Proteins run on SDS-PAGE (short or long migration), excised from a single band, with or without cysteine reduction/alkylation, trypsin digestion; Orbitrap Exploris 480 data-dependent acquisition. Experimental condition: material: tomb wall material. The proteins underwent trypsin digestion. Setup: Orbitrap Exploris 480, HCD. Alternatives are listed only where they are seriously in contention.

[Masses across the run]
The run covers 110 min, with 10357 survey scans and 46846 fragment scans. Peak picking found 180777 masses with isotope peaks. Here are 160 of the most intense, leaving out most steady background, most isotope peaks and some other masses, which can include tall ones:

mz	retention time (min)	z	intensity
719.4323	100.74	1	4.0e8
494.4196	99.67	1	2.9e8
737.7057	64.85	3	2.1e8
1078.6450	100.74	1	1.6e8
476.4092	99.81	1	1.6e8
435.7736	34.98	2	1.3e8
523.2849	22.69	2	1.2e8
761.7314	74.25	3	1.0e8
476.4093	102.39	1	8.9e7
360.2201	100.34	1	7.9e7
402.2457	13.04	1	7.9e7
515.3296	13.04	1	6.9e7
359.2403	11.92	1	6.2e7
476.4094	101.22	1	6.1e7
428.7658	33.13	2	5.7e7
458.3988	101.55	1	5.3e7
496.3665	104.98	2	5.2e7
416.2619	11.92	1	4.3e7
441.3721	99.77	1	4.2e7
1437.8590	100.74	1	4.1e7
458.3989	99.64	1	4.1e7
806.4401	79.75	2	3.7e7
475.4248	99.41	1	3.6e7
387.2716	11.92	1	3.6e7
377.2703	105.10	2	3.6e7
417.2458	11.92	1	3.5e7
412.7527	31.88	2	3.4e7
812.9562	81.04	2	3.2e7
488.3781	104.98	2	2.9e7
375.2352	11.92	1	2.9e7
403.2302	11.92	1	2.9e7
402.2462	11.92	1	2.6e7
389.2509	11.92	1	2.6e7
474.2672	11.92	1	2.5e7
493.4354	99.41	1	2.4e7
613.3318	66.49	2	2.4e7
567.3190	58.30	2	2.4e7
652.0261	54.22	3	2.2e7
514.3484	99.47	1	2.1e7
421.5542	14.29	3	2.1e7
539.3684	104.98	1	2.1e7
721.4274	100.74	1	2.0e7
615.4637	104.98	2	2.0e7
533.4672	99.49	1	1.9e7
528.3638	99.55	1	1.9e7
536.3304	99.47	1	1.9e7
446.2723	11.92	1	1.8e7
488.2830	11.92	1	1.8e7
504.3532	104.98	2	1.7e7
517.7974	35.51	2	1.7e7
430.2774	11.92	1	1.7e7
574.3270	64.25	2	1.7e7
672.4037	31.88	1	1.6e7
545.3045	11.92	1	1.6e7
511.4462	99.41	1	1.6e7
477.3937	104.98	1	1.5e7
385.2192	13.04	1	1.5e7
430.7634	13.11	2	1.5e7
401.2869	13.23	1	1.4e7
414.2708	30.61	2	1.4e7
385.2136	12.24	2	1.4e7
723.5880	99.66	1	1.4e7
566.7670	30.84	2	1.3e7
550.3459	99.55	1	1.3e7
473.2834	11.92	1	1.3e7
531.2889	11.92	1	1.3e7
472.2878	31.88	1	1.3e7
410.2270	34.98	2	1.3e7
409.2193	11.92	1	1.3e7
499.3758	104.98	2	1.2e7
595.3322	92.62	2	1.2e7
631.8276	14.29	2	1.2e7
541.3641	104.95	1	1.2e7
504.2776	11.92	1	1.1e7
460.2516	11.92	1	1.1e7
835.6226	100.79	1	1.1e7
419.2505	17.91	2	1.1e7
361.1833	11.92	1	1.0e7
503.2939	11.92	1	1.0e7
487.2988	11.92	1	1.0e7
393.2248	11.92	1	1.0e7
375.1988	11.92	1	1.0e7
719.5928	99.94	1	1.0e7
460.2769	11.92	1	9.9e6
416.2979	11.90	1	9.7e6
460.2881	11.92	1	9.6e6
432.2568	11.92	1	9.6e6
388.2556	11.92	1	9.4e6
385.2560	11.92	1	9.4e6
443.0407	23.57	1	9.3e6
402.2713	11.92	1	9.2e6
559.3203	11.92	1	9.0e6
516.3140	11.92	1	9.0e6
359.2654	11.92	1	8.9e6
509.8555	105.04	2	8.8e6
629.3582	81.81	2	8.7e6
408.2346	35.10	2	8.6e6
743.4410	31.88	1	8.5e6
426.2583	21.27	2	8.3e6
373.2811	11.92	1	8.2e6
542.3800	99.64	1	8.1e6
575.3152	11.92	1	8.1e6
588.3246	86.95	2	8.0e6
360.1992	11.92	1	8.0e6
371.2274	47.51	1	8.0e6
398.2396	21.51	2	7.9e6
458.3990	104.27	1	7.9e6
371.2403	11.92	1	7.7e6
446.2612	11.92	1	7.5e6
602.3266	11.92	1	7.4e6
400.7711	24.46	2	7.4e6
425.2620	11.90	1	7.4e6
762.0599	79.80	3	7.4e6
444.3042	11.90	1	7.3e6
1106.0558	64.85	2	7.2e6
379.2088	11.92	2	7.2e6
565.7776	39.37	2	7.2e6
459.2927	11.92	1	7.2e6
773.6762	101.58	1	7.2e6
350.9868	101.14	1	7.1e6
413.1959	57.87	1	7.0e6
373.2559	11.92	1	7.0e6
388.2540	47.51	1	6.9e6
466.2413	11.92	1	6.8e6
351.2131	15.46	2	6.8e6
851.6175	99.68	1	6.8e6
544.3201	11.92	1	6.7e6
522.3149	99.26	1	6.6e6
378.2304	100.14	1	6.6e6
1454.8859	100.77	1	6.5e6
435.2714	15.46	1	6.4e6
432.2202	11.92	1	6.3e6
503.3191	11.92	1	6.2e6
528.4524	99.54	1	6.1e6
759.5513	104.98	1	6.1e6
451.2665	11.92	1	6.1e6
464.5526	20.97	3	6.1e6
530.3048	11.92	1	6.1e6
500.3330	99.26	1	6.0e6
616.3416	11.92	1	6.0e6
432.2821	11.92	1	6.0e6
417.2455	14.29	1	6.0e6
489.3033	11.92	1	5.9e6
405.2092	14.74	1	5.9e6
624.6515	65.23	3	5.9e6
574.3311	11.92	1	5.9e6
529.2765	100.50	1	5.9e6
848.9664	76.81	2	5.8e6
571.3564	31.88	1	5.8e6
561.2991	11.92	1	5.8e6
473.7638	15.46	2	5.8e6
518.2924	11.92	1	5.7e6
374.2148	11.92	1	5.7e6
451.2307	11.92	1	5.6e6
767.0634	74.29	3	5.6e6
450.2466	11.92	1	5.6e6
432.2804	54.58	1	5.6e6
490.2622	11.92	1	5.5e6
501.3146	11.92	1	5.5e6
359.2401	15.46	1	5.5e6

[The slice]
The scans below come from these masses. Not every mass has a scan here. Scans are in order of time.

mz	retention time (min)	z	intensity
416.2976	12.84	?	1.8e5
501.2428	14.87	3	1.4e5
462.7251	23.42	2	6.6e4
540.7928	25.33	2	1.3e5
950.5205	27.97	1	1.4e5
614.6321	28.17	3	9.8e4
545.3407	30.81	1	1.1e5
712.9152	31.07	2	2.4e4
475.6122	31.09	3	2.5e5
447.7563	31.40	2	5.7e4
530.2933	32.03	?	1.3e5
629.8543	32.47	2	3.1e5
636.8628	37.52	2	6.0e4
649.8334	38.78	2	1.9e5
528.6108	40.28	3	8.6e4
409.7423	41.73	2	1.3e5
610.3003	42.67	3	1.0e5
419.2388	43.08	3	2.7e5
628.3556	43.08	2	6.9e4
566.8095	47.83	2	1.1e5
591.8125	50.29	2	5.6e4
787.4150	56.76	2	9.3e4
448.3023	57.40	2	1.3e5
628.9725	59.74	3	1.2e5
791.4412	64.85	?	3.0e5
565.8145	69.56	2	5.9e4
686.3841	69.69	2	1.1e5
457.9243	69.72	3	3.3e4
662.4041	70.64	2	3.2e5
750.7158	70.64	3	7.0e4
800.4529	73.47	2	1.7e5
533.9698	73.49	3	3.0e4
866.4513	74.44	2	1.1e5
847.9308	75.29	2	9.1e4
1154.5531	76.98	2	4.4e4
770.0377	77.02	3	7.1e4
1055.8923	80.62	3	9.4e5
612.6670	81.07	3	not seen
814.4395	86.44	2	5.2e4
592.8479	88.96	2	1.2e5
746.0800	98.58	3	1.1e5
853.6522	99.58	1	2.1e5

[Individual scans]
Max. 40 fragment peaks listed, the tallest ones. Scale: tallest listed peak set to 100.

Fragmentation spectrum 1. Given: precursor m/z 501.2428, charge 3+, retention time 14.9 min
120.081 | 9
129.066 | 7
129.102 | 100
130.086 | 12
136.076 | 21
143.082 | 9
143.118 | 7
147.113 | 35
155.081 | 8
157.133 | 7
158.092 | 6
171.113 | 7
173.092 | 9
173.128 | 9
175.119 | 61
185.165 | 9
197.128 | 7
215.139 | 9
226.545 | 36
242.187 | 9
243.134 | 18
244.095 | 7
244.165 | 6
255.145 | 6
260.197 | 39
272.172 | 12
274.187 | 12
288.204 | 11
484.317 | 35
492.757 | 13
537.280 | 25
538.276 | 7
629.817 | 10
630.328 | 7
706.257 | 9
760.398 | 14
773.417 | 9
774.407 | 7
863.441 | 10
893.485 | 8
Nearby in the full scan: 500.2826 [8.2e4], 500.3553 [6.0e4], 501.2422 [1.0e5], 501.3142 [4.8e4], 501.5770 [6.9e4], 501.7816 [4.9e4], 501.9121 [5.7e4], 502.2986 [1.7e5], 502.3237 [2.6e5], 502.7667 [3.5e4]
Suggested sequence: ENGGNHDIKNFTR (90%)
Interpreted peaks: [(175.119, "y1"), (537.280, "y4"), (893.485, "y7"), (629.817, "y11^2+"), (244.095, "b2"), (158.092, "y1-NH3"), (706.257, "b7-H2O"), (120.081, "imm. F")]

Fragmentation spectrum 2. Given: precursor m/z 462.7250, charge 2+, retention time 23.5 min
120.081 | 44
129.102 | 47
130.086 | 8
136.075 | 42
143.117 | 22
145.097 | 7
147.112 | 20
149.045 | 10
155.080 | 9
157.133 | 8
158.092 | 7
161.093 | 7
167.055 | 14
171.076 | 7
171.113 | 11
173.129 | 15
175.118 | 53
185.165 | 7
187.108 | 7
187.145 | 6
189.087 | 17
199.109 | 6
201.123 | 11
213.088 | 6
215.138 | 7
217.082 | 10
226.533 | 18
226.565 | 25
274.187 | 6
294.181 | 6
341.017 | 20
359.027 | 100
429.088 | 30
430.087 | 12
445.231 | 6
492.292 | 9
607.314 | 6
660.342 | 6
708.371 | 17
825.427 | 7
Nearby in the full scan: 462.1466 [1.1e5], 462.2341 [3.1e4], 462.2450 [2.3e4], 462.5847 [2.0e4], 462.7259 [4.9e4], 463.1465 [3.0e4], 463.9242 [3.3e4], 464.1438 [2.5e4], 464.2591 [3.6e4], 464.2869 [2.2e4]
Suggested sequence: SETDAFVR (85%); else none of these (15%)
Interpreted peaks: [(175.118, "y1"), (274.187, "y2"), (492.292, "y4"), (607.314, "y5"), (708.371, "y6"), (217.082, "b2"), (158.092, "y1-NH3"), (189.087, "a2"), (120.081, "imm. F")]

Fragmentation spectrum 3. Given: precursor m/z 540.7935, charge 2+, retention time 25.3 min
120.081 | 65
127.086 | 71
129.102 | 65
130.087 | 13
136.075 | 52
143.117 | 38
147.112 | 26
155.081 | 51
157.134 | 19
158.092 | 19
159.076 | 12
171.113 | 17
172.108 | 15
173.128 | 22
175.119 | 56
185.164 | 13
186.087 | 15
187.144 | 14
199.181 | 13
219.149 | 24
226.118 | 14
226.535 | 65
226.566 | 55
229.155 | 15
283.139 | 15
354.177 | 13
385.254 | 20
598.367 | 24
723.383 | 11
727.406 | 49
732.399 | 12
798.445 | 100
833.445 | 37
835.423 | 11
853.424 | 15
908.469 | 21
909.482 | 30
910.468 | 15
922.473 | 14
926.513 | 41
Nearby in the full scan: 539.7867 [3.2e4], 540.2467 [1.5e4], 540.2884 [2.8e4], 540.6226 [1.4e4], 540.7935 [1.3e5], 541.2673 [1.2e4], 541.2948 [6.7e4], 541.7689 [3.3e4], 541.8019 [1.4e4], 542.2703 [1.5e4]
Suggested sequence: GPQAENVRPL (99%)
Interpreted peaks: [(229.155, "y2"), (385.254, "y3"), (598.367, "y5"), (727.406, "y6"), (798.445, "y7"), (926.513, "y8"), (155.081, "b2"), (283.139, "b3"), (354.177, "b4"), (909.482, "y8-NH3"), (127.086, "a2")]

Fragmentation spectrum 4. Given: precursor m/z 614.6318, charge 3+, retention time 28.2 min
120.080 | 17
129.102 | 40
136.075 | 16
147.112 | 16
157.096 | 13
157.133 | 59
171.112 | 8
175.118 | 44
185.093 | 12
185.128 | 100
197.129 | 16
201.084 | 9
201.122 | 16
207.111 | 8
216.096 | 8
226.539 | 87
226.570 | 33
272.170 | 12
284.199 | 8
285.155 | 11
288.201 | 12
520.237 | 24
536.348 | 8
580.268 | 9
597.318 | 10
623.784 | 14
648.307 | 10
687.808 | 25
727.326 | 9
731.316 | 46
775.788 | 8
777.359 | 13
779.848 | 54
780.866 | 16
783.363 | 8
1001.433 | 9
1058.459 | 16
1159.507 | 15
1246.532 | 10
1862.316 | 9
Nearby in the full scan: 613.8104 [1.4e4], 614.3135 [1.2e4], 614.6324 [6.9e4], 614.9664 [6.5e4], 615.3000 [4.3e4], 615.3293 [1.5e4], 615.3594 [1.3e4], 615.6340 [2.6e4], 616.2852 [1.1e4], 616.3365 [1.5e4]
Suggested sequence: AIVPSGASTGSHEAC(cam)ELR (99%)
Interpreted peaks: [(175.118, "y1"), (288.201, "y2"), (648.307, "y5"), (777.359, "y6"), (1001.433, "y8"), (1058.459, "y9"), (1159.507, "y10"), (580.268, "y10^2+"), (1246.532, "y11"), (623.784, "y11^2+"), (687.808, "y13^2+"), (731.316, "y14^2+"), (779.848, "y15^2+"), (520.237, "y15^3+"), (185.128, "b2"), (284.199, "b3"), (157.133, "a2"), (157.096, "internal PS-CO"), (185.093, "internal PS"), (197.129, "internal VP"), (216.096, "internal SGA")]

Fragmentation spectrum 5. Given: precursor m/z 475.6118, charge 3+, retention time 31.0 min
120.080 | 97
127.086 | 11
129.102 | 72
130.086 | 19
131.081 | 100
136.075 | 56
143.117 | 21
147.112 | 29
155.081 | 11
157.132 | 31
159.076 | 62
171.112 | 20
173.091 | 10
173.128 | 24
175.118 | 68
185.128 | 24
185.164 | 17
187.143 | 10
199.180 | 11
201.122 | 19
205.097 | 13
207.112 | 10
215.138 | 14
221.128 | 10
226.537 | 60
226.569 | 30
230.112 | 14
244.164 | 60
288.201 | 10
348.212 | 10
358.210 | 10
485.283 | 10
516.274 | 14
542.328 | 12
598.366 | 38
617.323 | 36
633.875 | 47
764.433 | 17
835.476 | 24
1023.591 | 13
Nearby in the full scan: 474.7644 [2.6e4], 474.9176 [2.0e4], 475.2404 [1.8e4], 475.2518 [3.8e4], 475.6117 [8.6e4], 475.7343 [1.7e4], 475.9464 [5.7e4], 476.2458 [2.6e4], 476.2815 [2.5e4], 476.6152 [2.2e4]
Suggested sequence: SAAVRIPITGTNPK (99%)
Interpreted peaks: [(147.112, "y1"), (244.164, "y2"), (358.210, "y3"), (516.274, "y5"), (617.323, "y6"), (633.875, "y12^2+"), (159.076, "b2"), (230.112, "b3"), (485.283, "b5"), (598.366, "b6"), (348.212, "b7^2+"), (129.102, "y1-H2O"), (130.086, "y1-NH3"), (221.128, "y4-H2O^2+"), (131.081, "a2")]

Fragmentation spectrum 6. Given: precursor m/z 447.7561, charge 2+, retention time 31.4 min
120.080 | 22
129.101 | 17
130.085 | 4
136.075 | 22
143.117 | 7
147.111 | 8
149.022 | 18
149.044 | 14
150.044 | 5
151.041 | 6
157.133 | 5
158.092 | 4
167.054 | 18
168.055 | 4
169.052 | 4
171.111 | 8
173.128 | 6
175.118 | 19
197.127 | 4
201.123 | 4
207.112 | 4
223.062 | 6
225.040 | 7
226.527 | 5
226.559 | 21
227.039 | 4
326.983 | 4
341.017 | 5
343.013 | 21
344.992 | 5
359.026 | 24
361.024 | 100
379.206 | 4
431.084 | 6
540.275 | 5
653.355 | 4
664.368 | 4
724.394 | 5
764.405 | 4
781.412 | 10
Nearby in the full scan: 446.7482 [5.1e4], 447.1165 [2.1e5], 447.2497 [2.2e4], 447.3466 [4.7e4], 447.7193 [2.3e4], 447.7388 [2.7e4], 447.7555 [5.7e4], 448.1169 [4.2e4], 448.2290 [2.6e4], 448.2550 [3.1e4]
Suggested sequence: LGALTYTR (99%)
Interpreted peaks: [(175.118, "y1"), (540.275, "y4"), (653.355, "y5"), (724.394, "y6"), (781.412, "y7"), (171.111, "b2"), (158.092, "y1-NH3"), (143.117, "a2"), (136.075, "imm. Y")]

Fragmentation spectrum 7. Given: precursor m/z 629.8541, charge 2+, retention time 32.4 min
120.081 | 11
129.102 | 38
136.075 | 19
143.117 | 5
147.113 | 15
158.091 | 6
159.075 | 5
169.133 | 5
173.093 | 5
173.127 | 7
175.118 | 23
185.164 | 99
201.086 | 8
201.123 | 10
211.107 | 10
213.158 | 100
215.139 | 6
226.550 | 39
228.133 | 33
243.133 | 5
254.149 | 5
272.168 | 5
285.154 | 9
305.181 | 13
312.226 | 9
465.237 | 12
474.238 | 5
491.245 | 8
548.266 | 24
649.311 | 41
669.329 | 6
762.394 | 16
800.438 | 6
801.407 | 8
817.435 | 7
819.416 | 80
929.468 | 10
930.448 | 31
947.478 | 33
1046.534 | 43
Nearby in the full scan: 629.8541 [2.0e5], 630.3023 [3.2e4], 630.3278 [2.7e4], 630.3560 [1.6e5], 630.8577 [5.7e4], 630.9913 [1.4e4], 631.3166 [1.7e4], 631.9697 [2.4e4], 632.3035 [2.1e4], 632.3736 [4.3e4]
Suggested sequence: VIVQGITGGEGTK (99%)
Interpreted peaks: [(147.113, "y1"), (305.181, "y3"), (491.245, "y5"), (548.266, "y6"), (649.311, "y7"), (762.394, "y8"), (819.416, "y9"), (947.478, "y10"), (474.238, "y10^2+"), (1046.534, "y11"), (213.158, "b2"), (312.226, "b3"), (129.102, "y1-H2O"), (801.407, "y9-H2O"), (929.468, "y10-H2O"), (930.448, "y10-NH3"), (465.237, "y10-H2O^2+"), (185.164, "a2"), (159.075, "internal TG"), (215.139, "internal IT"), (228.133, "internal VQ"), (285.154, "internal VQG")]

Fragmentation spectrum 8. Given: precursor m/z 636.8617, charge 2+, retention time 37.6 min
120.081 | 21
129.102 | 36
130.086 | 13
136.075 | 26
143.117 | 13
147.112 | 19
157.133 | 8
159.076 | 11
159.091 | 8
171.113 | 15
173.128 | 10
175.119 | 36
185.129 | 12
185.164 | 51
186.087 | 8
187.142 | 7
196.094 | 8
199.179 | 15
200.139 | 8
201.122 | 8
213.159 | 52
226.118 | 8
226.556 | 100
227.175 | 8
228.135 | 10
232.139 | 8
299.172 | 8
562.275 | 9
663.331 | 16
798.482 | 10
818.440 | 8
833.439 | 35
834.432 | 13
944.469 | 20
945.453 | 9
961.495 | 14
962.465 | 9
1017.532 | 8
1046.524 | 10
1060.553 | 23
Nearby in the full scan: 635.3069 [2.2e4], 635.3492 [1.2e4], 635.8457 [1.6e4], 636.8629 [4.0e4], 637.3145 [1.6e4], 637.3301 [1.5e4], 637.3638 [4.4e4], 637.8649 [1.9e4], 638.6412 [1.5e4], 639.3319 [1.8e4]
Compared with scan 7, the neutral mass is about 14.02 Da heavier. Recurring here: that scan's b2 and y1. Shifted by that mass: that scan's y6 to 562.275, y7 to 663.331, y9 to 833.439, y10 to 961.495, y11 to 1060.553.
Suggested sequence: VIVQGITGGE(me)GTK (85%); else none of these (15%)
Interpreted peaks: [(147.112, "y1"), (562.275, "y6"), (663.331, "y7"), (833.439, "y9"), (961.495, "y10"), (1060.553, "y11"), (213.159, "b2"), (129.102, "y1-H2O"), (130.086, "y1-NH3"), (944.469, "y10-NH3"), (185.164, "a2"), (299.172, "internal QGI")]

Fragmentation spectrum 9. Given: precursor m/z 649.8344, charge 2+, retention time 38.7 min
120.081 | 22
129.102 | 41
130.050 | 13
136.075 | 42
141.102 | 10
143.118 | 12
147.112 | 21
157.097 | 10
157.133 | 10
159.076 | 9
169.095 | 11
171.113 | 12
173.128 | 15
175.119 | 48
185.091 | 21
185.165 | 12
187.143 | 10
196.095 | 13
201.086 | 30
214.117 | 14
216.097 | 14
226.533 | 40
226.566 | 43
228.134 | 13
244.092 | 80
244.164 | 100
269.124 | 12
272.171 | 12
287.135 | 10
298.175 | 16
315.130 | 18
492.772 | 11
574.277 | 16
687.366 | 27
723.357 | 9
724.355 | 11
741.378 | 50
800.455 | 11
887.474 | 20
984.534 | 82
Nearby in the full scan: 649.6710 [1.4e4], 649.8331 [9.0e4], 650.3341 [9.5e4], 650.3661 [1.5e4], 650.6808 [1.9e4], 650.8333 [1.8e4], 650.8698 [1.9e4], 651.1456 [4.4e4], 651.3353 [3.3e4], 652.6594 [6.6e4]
Suggested sequence: GGEAPSILNTDPK (99%)
Interpreted peaks: [(147.112, "y1"), (244.164, "y2"), (574.277, "y5"), (687.366, "y6"), (800.455, "y7"), (887.474, "y8"), (984.534, "y9"), (492.772, "y9^2+"), (244.092, "b3"), (315.130, "b4"), (129.102, "y1-H2O"), (216.097, "a3"), (287.135, "a4"), (141.102, "internal AP-CO"), (157.097, "internal PS-CO"), (169.095, "internal AP"), (185.091, "internal PS"), (201.086, "internal EA"), (228.134, "internal LN"), (298.175, "internal PSI")]

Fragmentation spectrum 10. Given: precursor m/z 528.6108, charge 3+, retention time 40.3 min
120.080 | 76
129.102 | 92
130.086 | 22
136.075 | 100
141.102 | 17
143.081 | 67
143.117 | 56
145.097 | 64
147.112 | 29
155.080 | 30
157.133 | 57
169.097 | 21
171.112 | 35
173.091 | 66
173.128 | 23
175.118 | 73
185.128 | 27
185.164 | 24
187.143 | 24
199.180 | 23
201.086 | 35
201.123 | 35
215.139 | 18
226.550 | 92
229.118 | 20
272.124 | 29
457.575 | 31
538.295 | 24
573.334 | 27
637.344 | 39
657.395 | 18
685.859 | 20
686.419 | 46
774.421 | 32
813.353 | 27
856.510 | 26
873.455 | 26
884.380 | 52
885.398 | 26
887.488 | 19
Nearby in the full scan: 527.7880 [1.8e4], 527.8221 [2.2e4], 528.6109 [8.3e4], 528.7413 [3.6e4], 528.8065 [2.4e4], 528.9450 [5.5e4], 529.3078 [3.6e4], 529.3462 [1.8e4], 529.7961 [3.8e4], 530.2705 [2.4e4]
Suggested sequence: AAAPGVDEVHVVYTR (90%)
Interpreted peaks: [(175.118, "y1"), (538.295, "y4"), (774.421, "y6"), (685.859, "y12^2+"), (457.575, "y12^3+"), (143.081, "b2"), (272.124, "internal GVD"), (136.075, "imm. Y")]

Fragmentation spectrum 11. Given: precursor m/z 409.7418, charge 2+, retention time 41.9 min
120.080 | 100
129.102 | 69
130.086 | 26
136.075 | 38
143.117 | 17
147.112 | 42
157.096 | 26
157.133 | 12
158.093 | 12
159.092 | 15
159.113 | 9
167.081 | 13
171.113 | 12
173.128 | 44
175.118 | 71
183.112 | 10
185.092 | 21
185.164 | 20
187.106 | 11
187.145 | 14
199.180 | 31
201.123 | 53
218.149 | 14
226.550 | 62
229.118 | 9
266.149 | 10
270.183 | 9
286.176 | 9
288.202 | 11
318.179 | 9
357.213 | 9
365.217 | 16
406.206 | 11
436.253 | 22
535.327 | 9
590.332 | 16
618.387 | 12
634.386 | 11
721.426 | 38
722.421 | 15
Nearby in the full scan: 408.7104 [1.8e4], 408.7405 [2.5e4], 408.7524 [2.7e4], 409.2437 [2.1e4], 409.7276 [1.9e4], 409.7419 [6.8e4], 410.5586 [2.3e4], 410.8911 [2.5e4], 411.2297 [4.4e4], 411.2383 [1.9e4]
Suggested sequence: PSVVAFAK (99%)
Interpreted peaks: [(147.112, "y1"), (218.149, "y2"), (365.217, "y3"), (436.253, "y4"), (535.327, "y5"), (634.386, "y6"), (721.426, "y7"), (185.092, "b2"), (129.102, "y1-H2O"), (130.086, "y1-NH3"), (201.123, "y2-NH3"), (167.081, "b2-H2O"), (266.149, "b3-H2O"), (157.096, "a2"), (143.117, "internal VA-CO"), (159.113, "internal SV-CO"), (171.113, "internal VA"), (187.106, "internal SV"), (270.183, "internal VVA"), (286.176, "internal SVV"), (318.179, "internal VAF"), (357.213, "internal SVVA"), (120.080, "imm. F")]

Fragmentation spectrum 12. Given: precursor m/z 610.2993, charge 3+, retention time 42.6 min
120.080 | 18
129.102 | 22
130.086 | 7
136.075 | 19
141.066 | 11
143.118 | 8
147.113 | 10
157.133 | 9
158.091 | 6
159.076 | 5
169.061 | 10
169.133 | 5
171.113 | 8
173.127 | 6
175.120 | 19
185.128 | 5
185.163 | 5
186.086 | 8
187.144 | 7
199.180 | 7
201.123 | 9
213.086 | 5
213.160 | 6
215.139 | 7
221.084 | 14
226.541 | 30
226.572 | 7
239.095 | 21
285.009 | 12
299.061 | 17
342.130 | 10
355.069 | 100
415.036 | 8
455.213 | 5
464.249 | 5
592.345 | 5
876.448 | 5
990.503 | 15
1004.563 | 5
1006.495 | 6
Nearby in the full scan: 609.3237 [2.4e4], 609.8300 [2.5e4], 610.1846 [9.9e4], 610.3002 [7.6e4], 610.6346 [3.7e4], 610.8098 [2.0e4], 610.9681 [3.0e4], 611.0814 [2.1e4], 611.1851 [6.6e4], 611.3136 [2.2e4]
Suggested sequence: ANPDEIAQPWDKPGYK (90%)
Interpreted peaks: [(147.113, "y1"), (464.249, "y4"), (592.345, "y5"), (990.503, "y8"), (186.086, "b2"), (129.102, "y1-H2O"), (130.086, "y1-NH3"), (169.061, "b2-NH3"), (158.091, "a2"), (136.075, "imm. Y")]

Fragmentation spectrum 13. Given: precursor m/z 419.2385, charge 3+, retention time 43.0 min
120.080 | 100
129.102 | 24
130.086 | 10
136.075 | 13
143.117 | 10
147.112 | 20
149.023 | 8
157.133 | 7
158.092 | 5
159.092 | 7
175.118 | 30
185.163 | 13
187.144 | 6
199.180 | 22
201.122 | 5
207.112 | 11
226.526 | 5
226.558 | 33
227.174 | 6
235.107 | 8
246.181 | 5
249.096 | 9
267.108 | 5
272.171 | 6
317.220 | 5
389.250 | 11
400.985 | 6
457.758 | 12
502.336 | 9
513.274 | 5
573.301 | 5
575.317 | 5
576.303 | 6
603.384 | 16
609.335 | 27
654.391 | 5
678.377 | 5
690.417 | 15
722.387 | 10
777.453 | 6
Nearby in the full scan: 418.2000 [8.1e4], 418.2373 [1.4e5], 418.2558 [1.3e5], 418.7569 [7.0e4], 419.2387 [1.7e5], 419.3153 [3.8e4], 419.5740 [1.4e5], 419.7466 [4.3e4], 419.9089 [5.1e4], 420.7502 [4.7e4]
Suggested sequence: VIEHVDFVAVK (99%)
Interpreted peaks: [(147.112, "y1"), (246.181, "y2"), (317.220, "y3"), (678.377, "y6"), (777.453, "y7"), (457.758, "y8^2+"), (129.102, "y1-H2O"), (130.086, "y1-NH3"), (513.274, "y9-H2O^2+"), (185.163, "a2"), (120.080, "imm. F")]

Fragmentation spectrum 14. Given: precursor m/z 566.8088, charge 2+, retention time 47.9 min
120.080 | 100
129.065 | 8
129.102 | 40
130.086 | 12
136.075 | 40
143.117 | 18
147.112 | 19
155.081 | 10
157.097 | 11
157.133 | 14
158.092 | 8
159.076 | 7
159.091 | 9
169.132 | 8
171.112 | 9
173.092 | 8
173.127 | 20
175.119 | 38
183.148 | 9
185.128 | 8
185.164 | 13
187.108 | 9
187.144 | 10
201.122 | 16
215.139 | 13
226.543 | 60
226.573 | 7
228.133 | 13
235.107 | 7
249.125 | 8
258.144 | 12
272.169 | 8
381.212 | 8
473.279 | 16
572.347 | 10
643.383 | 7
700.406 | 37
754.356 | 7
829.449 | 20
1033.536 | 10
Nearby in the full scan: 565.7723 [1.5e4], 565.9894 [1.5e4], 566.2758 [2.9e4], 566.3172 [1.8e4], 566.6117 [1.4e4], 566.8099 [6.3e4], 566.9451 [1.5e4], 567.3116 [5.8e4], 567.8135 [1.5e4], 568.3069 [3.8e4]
Suggested sequence: VGFEGAVAINR (99%)
Interpreted peaks: [(175.119, "y1"), (473.279, "y4"), (572.347, "y5"), (643.383, "y6"), (700.406, "y7"), (829.449, "y8"), (1033.536, "y10"), (157.097, "b2"), (158.092, "y1-NH3"), (129.102, "a2"), (129.065, "internal GA"), (143.117, "internal AV-CO"), (157.133, "internal AI-CO"), (171.112, "internal AV"), (185.128, "internal AI"), (228.133, "internal IN"), (120.080, "imm. F")]

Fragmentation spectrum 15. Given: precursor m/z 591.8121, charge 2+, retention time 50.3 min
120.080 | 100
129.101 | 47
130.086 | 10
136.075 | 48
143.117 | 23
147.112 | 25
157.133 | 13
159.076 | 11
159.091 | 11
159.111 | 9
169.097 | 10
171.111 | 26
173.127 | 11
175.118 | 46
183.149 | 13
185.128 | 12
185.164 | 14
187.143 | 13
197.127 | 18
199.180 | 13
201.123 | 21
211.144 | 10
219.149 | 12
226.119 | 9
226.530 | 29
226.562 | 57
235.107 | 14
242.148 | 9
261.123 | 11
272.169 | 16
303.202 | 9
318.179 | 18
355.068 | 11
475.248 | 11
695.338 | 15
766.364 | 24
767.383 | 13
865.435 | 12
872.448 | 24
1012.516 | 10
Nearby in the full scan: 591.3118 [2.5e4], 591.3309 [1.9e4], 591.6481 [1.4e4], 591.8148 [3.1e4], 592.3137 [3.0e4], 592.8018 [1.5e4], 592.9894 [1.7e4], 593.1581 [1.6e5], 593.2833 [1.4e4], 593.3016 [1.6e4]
Suggested sequence: VAFVAGYGDVGK (99%)
Interpreted peaks: [(147.112, "y1"), (303.202, "y3"), (475.248, "y5"), (695.338, "y7"), (766.364, "y8"), (865.435, "y9"), (171.111, "b2"), (318.179, "b3"), (129.101, "y1-H2O"), (130.086, "y1-NH3"), (143.117, "a2"), (120.080, "imm. F"), (136.075, "imm. Y")]

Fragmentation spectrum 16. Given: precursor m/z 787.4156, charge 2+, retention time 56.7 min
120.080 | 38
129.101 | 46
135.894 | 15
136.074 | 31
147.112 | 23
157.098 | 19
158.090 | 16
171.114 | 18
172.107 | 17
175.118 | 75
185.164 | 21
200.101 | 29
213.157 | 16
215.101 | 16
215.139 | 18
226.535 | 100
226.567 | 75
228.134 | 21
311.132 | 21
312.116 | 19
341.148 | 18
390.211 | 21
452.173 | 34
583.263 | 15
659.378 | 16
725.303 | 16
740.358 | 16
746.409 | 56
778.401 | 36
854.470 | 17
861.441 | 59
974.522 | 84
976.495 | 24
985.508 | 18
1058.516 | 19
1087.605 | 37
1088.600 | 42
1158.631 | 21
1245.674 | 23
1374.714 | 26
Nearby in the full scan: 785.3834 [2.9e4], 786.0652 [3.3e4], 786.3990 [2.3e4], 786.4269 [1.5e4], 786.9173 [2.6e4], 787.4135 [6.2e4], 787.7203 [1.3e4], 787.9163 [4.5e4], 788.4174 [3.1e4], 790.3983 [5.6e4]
Suggested sequence: no confident match

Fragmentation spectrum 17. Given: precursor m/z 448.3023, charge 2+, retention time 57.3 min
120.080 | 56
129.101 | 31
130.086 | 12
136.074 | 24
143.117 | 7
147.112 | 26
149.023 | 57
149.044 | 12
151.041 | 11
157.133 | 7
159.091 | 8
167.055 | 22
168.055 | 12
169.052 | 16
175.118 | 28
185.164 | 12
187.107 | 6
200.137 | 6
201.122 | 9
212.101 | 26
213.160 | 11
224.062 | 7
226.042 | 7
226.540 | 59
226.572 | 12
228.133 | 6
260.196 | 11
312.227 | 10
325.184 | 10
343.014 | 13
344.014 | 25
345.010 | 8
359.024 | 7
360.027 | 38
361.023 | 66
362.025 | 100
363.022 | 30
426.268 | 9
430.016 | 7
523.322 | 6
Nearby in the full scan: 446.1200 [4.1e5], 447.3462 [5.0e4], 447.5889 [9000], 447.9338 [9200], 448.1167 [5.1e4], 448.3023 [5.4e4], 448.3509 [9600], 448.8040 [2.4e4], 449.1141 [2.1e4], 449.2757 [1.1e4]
Suggested sequence: PNIVVLIK (90%)
Interpreted peaks: [(147.112, "y1"), (260.196, "y2"), (212.101, "b2"), (325.184, "b3"), (523.322, "b5"), (129.101, "y1-H2O"), (130.086, "y1-NH3")]

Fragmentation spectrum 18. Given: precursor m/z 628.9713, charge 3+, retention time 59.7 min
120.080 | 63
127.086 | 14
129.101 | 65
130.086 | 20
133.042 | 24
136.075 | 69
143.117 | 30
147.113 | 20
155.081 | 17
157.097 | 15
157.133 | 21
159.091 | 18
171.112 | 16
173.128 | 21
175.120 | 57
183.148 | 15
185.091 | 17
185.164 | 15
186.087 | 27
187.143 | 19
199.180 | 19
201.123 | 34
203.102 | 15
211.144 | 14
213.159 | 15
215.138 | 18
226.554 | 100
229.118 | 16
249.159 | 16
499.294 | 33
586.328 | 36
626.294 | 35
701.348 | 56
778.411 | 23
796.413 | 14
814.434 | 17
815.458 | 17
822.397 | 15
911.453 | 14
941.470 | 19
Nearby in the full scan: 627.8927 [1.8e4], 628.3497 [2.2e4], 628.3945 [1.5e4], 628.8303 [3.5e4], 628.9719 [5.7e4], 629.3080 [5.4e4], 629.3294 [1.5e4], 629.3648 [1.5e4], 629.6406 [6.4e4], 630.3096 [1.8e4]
Suggested sequence: GHVFNALGDC(cam)LDSPGLGR (90%)
Interpreted peaks: [(175.120, "y1"), (499.294, "y5"), (586.328, "y6"), (701.348, "y7"), (814.434, "y8"), (626.294, "b6"), (796.413, "b8"), (911.453, "b9"), (778.411, "b8-H2O"), (120.080, "imm. F"), (133.042, "imm. C(cam)")]

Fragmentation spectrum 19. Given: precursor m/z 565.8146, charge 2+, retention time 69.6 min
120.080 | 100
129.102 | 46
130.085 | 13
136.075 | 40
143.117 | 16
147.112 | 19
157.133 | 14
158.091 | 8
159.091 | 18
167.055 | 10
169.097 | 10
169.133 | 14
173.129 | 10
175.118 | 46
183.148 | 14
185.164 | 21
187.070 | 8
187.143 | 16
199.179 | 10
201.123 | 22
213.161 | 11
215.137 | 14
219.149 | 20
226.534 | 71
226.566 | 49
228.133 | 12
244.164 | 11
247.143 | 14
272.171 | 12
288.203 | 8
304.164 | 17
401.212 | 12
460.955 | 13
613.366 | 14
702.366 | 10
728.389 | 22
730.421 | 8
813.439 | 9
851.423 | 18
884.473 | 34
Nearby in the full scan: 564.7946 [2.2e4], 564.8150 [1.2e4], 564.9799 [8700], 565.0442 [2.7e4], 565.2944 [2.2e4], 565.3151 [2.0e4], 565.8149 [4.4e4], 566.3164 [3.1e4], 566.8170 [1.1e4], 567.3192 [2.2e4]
Suggested sequence: VFGVDLVPER (98%)
Interpreted peaks: [(175.118, "y1"), (401.212, "y3"), (613.366, "y5"), (728.389, "y6"), (884.473, "y8"), (247.143, "b2"), (304.164, "b3"), (158.091, "y1-NH3"), (219.149, "a2"), (120.080, "imm. F")]

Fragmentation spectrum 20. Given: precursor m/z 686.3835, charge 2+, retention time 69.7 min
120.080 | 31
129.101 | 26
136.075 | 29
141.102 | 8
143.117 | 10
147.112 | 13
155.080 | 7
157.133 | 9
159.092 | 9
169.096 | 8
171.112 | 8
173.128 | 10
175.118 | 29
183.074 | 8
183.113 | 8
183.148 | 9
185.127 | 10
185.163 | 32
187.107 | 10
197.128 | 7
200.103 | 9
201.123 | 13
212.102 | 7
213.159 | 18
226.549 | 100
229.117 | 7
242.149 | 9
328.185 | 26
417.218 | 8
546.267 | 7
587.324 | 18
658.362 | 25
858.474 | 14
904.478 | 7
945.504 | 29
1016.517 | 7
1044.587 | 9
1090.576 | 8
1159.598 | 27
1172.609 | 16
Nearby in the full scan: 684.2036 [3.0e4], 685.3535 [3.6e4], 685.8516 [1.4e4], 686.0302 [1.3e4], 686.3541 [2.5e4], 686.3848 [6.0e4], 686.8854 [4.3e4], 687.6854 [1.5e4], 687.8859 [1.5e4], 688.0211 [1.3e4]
Suggested sequence: VIDVSSIAGIAGNR (99%)
Interpreted peaks: [(175.118, "y1"), (417.218, "y4"), (587.324, "y6"), (658.362, "y7"), (858.474, "y9"), (945.504, "y10"), (1044.587, "y11"), (1159.598, "y12"), (213.159, "b2"), (328.185, "b3"), (185.163, "a2"), (242.149, "internal IAG")]

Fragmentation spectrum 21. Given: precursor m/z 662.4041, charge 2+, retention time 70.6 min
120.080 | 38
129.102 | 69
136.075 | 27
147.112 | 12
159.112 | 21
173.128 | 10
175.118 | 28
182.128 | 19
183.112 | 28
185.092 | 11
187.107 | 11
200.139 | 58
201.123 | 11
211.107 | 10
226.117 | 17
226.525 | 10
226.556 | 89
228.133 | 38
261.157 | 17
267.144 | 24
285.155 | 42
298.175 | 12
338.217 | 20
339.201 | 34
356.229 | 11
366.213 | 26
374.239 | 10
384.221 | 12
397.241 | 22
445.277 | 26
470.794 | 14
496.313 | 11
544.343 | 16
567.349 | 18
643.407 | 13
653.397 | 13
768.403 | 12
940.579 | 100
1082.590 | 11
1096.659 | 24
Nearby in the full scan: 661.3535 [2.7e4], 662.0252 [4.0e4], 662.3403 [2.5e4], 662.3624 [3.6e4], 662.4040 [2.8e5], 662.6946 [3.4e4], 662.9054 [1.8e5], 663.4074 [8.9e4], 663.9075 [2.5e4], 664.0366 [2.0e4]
Suggested sequence: QVGVPSIVVALNK (99%)
Interpreted peaks: [(147.112, "y1"), (261.157, "y2"), (374.239, "y3"), (445.277, "y4"), (544.343, "y5"), (643.407, "y6"), (940.579, "y9"), (470.794, "y9^2+"), (1096.659, "y11"), (228.133, "b2"), (285.155, "b3"), (384.221, "b4"), (129.102, "y1-H2O"), (356.229, "y3-H2O"), (211.107, "b2-NH3"), (267.144, "b3-H2O"), (366.213, "b4-H2O"), (200.139, "a2"), (653.397, "parent-H2O^2+"), (173.128, "internal SI-CO"), (183.112, "internal SI-H2O"), (185.092, "internal PS"), (201.123, "internal SI"), (298.175, "internal PSI"), (397.241, "internal VPSI"), (496.313, "internal PSIVV"), (567.349, "internal PSIVVA")]

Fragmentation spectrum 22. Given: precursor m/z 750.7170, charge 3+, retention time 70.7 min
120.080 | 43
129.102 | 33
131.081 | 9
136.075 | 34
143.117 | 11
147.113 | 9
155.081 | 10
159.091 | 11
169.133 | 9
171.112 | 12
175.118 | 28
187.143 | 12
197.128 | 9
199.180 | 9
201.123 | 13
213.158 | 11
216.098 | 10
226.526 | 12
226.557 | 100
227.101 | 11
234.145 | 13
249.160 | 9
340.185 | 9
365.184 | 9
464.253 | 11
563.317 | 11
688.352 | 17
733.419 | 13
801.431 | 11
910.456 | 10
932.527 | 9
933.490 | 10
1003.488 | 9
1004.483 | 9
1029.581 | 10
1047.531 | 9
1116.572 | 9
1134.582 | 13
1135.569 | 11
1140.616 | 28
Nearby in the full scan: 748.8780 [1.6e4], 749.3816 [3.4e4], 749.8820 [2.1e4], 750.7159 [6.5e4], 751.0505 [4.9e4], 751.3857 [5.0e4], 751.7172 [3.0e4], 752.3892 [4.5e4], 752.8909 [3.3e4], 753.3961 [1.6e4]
Suggested sequence: EGTITAGSASQISDGAAAVVVMSK (80%); else DGTITAGTASQISDGAAAVVVMSK (5%)
Interpreted peaks, taking the likeliest candidate: [(147.113, "y1"), (234.145, "y2"), (365.184, "y3"), (464.253, "y4"), (563.317, "y5"), (733.419, "y7"), (932.527, "y10"), (1047.531, "y11"), (1134.582, "y12"), (1003.488, "b11"), (1116.572, "b12"), (129.102, "y1-H2O"), (1004.483, "b11 isotope")]

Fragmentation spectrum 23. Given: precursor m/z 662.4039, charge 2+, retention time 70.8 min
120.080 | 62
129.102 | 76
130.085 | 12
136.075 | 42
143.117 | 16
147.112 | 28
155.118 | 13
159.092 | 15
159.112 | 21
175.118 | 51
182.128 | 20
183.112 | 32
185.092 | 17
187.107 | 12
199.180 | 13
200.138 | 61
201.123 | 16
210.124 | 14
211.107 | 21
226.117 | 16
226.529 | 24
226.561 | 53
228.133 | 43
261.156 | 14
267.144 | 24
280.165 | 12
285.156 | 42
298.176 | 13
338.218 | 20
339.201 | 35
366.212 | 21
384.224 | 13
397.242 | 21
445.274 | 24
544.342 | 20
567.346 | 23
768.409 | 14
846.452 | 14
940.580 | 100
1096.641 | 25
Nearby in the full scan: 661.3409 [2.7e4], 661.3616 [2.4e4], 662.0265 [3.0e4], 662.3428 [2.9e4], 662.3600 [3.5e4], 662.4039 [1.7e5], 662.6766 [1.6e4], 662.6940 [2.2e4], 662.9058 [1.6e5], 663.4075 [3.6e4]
Same precursor as scan 21 and at about the same time. Shared peaks include scan 21's b2, b3, b4, y1, y2, y4, y5 and y9.
Suggested sequence: QVGVPSIVVALNK (99%)
Interpreted peaks: [(147.112, "y1"), (261.156, "y2"), (445.274, "y4"), (544.342, "y5"), (940.580, "y9"), (228.133, "b2"), (285.156, "b3"), (384.224, "b4"), (129.102, "y1-H2O"), (130.085, "y1-NH3"), (210.124, "b2-H2O"), (211.107, "b2-NH3"), (267.144, "b3-H2O"), (366.212, "b4-H2O"), (200.138, "a2"), (280.165, "internal PSI-H2O"), (298.176, "internal PSI"), (397.242, "internal VPSI"), (567.346, "internal PSIVVA")]

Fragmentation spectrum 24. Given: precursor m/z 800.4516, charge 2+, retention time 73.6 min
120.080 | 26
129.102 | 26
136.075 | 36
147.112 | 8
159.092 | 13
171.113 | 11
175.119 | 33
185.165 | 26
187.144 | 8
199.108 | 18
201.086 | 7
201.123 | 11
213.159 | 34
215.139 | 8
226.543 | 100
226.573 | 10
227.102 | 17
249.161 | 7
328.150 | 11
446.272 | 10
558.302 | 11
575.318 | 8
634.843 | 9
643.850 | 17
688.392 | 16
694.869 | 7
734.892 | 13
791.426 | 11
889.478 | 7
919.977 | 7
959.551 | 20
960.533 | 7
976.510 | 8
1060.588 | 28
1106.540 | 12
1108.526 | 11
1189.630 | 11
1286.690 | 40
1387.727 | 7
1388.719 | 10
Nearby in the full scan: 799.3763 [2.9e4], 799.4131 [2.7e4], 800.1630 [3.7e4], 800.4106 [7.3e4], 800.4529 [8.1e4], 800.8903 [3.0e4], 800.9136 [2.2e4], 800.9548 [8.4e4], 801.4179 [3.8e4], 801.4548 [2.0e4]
Suggested sequence: IVTPETGTILEGITR (99%)
Interpreted peaks: [(175.119, "y1"), (446.272, "y4"), (575.318, "y5"), (688.392, "y6"), (959.551, "y9"), (1060.588, "y10"), (1189.630, "y11"), (1286.690, "y12"), (643.850, "y12^2+"), (1387.727, "y13"), (213.159, "b2"), (634.843, "y12-H2O^2+"), (734.892, "y14-H2O^2+"), (185.165, "a2"), (328.150, "internal TPE"), (1388.719, "y13 isotope")]

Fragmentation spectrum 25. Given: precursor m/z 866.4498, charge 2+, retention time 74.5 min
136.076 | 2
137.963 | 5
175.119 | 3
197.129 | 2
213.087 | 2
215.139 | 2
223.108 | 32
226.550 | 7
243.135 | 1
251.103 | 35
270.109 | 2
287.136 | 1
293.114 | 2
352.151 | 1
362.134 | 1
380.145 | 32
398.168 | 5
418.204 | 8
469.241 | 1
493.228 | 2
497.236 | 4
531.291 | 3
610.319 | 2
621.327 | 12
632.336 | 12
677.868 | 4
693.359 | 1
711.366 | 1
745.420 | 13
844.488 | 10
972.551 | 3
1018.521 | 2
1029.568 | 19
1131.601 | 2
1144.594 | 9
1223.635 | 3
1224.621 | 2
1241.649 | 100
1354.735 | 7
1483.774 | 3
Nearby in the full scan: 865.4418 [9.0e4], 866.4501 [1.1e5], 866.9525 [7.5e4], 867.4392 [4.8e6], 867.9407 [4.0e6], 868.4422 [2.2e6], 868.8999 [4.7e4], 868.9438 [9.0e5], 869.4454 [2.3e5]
Suggested sequence: LMNELLDASNGLGASVK (60%); else none of these (40%)
Interpreted peaks: [(745.420, "y8"), (1018.521, "y11"), (1131.601, "y12")]
Likely co-fragmented peptide: SYELPDGQVITIGGER, charge 2, m/z 867.44; its peaks: y1 175.119, b2 251.103, b3 380.145, y4 418.204, b4 493.228, y5 531.291, y6 632.336, y8 844.488, y9 972.551, y10 1029.568, y11 1144.594, y12 1241.649, y13 1354.735, y14 1483.774

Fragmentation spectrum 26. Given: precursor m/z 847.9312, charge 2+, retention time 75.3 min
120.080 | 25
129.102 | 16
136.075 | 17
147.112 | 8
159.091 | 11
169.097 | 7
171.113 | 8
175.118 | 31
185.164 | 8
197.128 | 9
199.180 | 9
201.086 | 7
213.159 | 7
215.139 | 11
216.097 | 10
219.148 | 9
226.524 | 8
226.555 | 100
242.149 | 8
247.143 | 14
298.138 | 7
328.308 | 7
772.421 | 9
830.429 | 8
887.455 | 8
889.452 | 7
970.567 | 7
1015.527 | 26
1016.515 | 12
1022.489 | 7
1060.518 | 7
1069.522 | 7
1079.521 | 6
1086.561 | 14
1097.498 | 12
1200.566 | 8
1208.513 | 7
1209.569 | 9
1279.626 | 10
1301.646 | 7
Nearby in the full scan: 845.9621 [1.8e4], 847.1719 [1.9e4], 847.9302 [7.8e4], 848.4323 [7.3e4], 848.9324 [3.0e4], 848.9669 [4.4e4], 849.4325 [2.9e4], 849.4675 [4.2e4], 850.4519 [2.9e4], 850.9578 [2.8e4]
Suggested sequence: VFFTNAGADAVENAIR (90%)
Interpreted peaks: [(175.118, "y1"), (772.421, "y7"), (887.455, "y8"), (1015.527, "y10"), (1086.561, "y11"), (1301.646, "y13"), (247.143, "b2"), (1069.522, "y11-NH3"), (219.148, "a2"), (120.080, "imm. F")]

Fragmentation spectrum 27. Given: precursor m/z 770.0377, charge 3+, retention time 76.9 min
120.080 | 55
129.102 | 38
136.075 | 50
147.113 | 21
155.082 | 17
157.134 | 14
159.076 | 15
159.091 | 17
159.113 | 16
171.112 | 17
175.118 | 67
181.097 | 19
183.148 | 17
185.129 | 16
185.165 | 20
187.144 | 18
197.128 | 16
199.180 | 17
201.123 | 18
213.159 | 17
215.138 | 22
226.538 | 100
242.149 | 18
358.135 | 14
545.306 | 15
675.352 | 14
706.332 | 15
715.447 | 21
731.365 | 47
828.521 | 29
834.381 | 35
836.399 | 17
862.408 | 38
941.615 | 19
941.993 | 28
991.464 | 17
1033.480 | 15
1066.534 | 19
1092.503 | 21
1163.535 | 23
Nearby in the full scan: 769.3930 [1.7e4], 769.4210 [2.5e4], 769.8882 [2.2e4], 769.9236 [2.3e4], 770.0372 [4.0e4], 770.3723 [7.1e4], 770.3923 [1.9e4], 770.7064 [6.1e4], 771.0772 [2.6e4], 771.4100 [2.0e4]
Suggested sequence: MPSAVGYQPTLATEMGELQER (90%)
Interpreted peaks: [(175.118, "y1"), (545.306, "y4"), (731.365, "y6"), (862.408, "y7"), (991.464, "y8"), (1092.503, "y9"), (1163.535, "y10"), (706.332, "b7"), (834.381, "b8"), (136.075, "imm. Y")]

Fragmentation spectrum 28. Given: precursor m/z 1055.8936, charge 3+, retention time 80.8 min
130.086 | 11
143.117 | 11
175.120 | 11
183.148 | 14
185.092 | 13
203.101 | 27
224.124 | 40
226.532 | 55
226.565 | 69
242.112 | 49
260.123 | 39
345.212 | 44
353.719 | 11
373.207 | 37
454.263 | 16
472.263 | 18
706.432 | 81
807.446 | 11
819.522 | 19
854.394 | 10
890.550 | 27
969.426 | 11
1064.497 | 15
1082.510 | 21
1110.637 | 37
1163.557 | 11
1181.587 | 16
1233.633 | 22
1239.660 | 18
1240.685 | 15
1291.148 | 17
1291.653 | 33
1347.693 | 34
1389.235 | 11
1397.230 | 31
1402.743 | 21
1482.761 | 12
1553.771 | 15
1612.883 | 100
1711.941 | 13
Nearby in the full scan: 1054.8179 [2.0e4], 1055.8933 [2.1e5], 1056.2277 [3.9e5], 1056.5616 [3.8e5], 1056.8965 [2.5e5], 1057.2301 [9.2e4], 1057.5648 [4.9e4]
Suggested sequence: not identified

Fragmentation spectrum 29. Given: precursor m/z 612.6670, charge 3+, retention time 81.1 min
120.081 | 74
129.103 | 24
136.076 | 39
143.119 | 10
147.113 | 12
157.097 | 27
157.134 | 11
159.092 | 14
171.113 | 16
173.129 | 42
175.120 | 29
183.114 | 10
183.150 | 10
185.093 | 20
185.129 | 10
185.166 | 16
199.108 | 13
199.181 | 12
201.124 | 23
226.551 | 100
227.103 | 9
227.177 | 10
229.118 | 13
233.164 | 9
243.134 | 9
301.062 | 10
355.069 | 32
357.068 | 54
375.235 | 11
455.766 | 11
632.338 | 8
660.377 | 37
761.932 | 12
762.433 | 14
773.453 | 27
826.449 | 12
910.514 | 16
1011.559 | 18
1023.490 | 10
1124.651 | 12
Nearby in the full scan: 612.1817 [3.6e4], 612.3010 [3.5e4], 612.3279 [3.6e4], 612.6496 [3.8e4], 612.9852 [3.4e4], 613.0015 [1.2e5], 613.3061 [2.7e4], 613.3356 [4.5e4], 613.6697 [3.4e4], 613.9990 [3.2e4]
Suggested sequence: SPEGLEVLTHIGLDTVR (99%)
Interpreted peaks: [(175.120, "y1"), (375.235, "y3"), (660.377, "y6"), (773.453, "y7"), (910.514, "y8"), (455.766, "y8^2+"), (1011.559, "y9"), (1124.651, "y10"), (761.932, "y14^2+"), (826.449, "y15^2+"), (185.093, "b2"), (157.097, "a2"), (762.433, "y14^2+ isotope")]

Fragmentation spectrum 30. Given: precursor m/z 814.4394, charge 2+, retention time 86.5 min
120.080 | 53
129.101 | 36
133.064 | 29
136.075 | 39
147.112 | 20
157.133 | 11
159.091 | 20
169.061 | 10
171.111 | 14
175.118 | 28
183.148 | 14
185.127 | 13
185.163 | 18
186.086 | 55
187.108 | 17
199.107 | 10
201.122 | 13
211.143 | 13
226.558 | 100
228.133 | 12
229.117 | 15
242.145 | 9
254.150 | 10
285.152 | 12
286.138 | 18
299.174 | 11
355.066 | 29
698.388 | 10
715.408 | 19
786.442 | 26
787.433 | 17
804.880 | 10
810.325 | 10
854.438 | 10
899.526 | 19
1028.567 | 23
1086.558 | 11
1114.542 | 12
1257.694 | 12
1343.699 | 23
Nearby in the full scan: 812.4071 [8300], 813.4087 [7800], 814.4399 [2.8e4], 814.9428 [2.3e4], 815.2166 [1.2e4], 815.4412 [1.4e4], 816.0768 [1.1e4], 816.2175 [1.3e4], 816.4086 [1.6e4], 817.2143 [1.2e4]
Suggested sequence: GQVSDLEIAANEILR (99%)
Interpreted peaks: [(175.118, "y1"), (715.408, "y6"), (786.442, "y7"), (899.526, "y8"), (1028.567, "y9"), (1343.699, "y12"), (186.086, "b2"), (285.152, "b3"), (169.061, "b2-NH3")]

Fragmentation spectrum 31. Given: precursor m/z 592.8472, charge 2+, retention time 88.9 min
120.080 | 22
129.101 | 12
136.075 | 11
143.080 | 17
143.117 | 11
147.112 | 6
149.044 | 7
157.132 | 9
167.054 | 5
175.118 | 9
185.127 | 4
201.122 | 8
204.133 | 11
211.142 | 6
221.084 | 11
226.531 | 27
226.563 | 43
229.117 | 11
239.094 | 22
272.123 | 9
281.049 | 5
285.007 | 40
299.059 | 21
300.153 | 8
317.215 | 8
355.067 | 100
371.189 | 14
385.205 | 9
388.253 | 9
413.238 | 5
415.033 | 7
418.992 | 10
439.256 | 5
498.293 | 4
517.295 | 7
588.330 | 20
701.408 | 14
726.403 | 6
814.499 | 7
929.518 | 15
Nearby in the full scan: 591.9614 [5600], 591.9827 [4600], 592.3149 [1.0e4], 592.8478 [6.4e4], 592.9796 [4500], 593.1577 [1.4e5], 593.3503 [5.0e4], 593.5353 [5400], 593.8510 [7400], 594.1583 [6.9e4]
Suggested sequence: AALDLIAEAIGK (99%)
Interpreted peaks: [(147.112, "y1"), (204.133, "y2"), (317.215, "y3"), (388.253, "y4"), (517.295, "y5"), (588.330, "y6"), (701.408, "y7"), (814.499, "y8"), (929.518, "y9"), (143.080, "b2"), (371.189, "b4"), (129.101, "y1-H2O"), (272.123, "internal AEA"), (300.153, "internal ALD"), (385.205, "internal IAEA"), (413.238, "internal ALDL")]

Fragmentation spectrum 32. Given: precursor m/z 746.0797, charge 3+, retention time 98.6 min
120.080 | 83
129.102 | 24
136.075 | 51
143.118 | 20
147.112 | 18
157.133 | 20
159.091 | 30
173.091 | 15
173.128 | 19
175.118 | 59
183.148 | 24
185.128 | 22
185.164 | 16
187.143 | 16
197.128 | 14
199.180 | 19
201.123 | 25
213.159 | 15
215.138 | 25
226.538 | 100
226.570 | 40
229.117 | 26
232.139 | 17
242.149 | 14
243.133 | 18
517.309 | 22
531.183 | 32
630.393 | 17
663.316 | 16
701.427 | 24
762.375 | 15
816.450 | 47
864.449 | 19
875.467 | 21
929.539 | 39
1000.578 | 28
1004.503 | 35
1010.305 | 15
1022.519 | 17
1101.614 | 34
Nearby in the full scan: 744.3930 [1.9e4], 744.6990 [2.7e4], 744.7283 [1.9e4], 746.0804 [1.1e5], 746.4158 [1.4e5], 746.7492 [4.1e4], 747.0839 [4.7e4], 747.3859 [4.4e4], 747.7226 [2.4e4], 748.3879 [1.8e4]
Suggested sequence: QPVEEPLATGITAIDALTAIGR (99%)
Interpreted peaks: [(175.118, "y1"), (232.139, "y2"), (517.309, "y5"), (630.393, "y6"), (701.427, "y7"), (816.450, "y8"), (929.539, "y9"), (1000.578, "y10"), (1101.614, "y11"), (864.449, "b8"), (1022.519, "b10"), (1004.503, "b10-H2O"), (242.149, "internal AIG")]

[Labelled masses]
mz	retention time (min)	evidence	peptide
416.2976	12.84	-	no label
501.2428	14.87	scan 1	ENGGNHDIKNFTR
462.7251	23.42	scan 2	SETDAFVR
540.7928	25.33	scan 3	GPQAENVRPL
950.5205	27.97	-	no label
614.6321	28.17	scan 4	AIVPSGASTGSHEAC(cam)ELR
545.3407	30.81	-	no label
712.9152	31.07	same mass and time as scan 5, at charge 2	SAAVRIPITGTNPK
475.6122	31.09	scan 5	SAAVRIPITGTNPK
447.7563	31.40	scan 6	LGALTYTR
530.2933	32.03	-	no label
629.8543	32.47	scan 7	VIVQGITGGEGTK
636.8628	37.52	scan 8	VIVQGITGGE(me)GTK
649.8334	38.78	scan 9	GGEAPSILNTDPK
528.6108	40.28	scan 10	AAAPGVDEVHVVYTR
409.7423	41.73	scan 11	PSVVAFAK
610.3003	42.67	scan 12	ANPDEIAQPWDKPGYK
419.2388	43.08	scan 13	VIEHVDFVAVK
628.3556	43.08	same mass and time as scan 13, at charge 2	VIEHVDFVAVK
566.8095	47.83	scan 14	VGFEGAVAINR
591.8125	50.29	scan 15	VAFVAGYGDVGK
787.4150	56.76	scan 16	no label
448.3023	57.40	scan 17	PNIVVLIK
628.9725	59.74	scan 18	GHVFNALGDC(cam)LDSPGLGR
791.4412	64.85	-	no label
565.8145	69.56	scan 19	VFGVDLVPER
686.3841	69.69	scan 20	VIDVSSIAGIAGNR
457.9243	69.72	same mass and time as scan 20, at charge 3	VIDVSSIAGIAGNR
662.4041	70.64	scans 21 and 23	QVGVPSIVVALNK
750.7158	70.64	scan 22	EGTITAGSASQISDGAAAVVVMSK (uncertain)
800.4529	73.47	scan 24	IVTPETGTILEGITR
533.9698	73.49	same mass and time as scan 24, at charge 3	IVTPETGTILEGITR
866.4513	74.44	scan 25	LMNELLDASNGLGASVK (uncertain)
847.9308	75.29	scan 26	VFFTNAGADAVENAIR
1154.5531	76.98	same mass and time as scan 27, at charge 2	MPSAVGYQPTLATEMGELQER
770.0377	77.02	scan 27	MPSAVGYQPTLATEMGELQER
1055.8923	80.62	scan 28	no label
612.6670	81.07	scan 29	SPEGLEVLTHIGLDTVR
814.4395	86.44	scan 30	GQVSDLEIAANEILR
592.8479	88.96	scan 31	AALDLIAEAIGK
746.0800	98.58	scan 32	QPVEEPLATGITAIDALTAIGR
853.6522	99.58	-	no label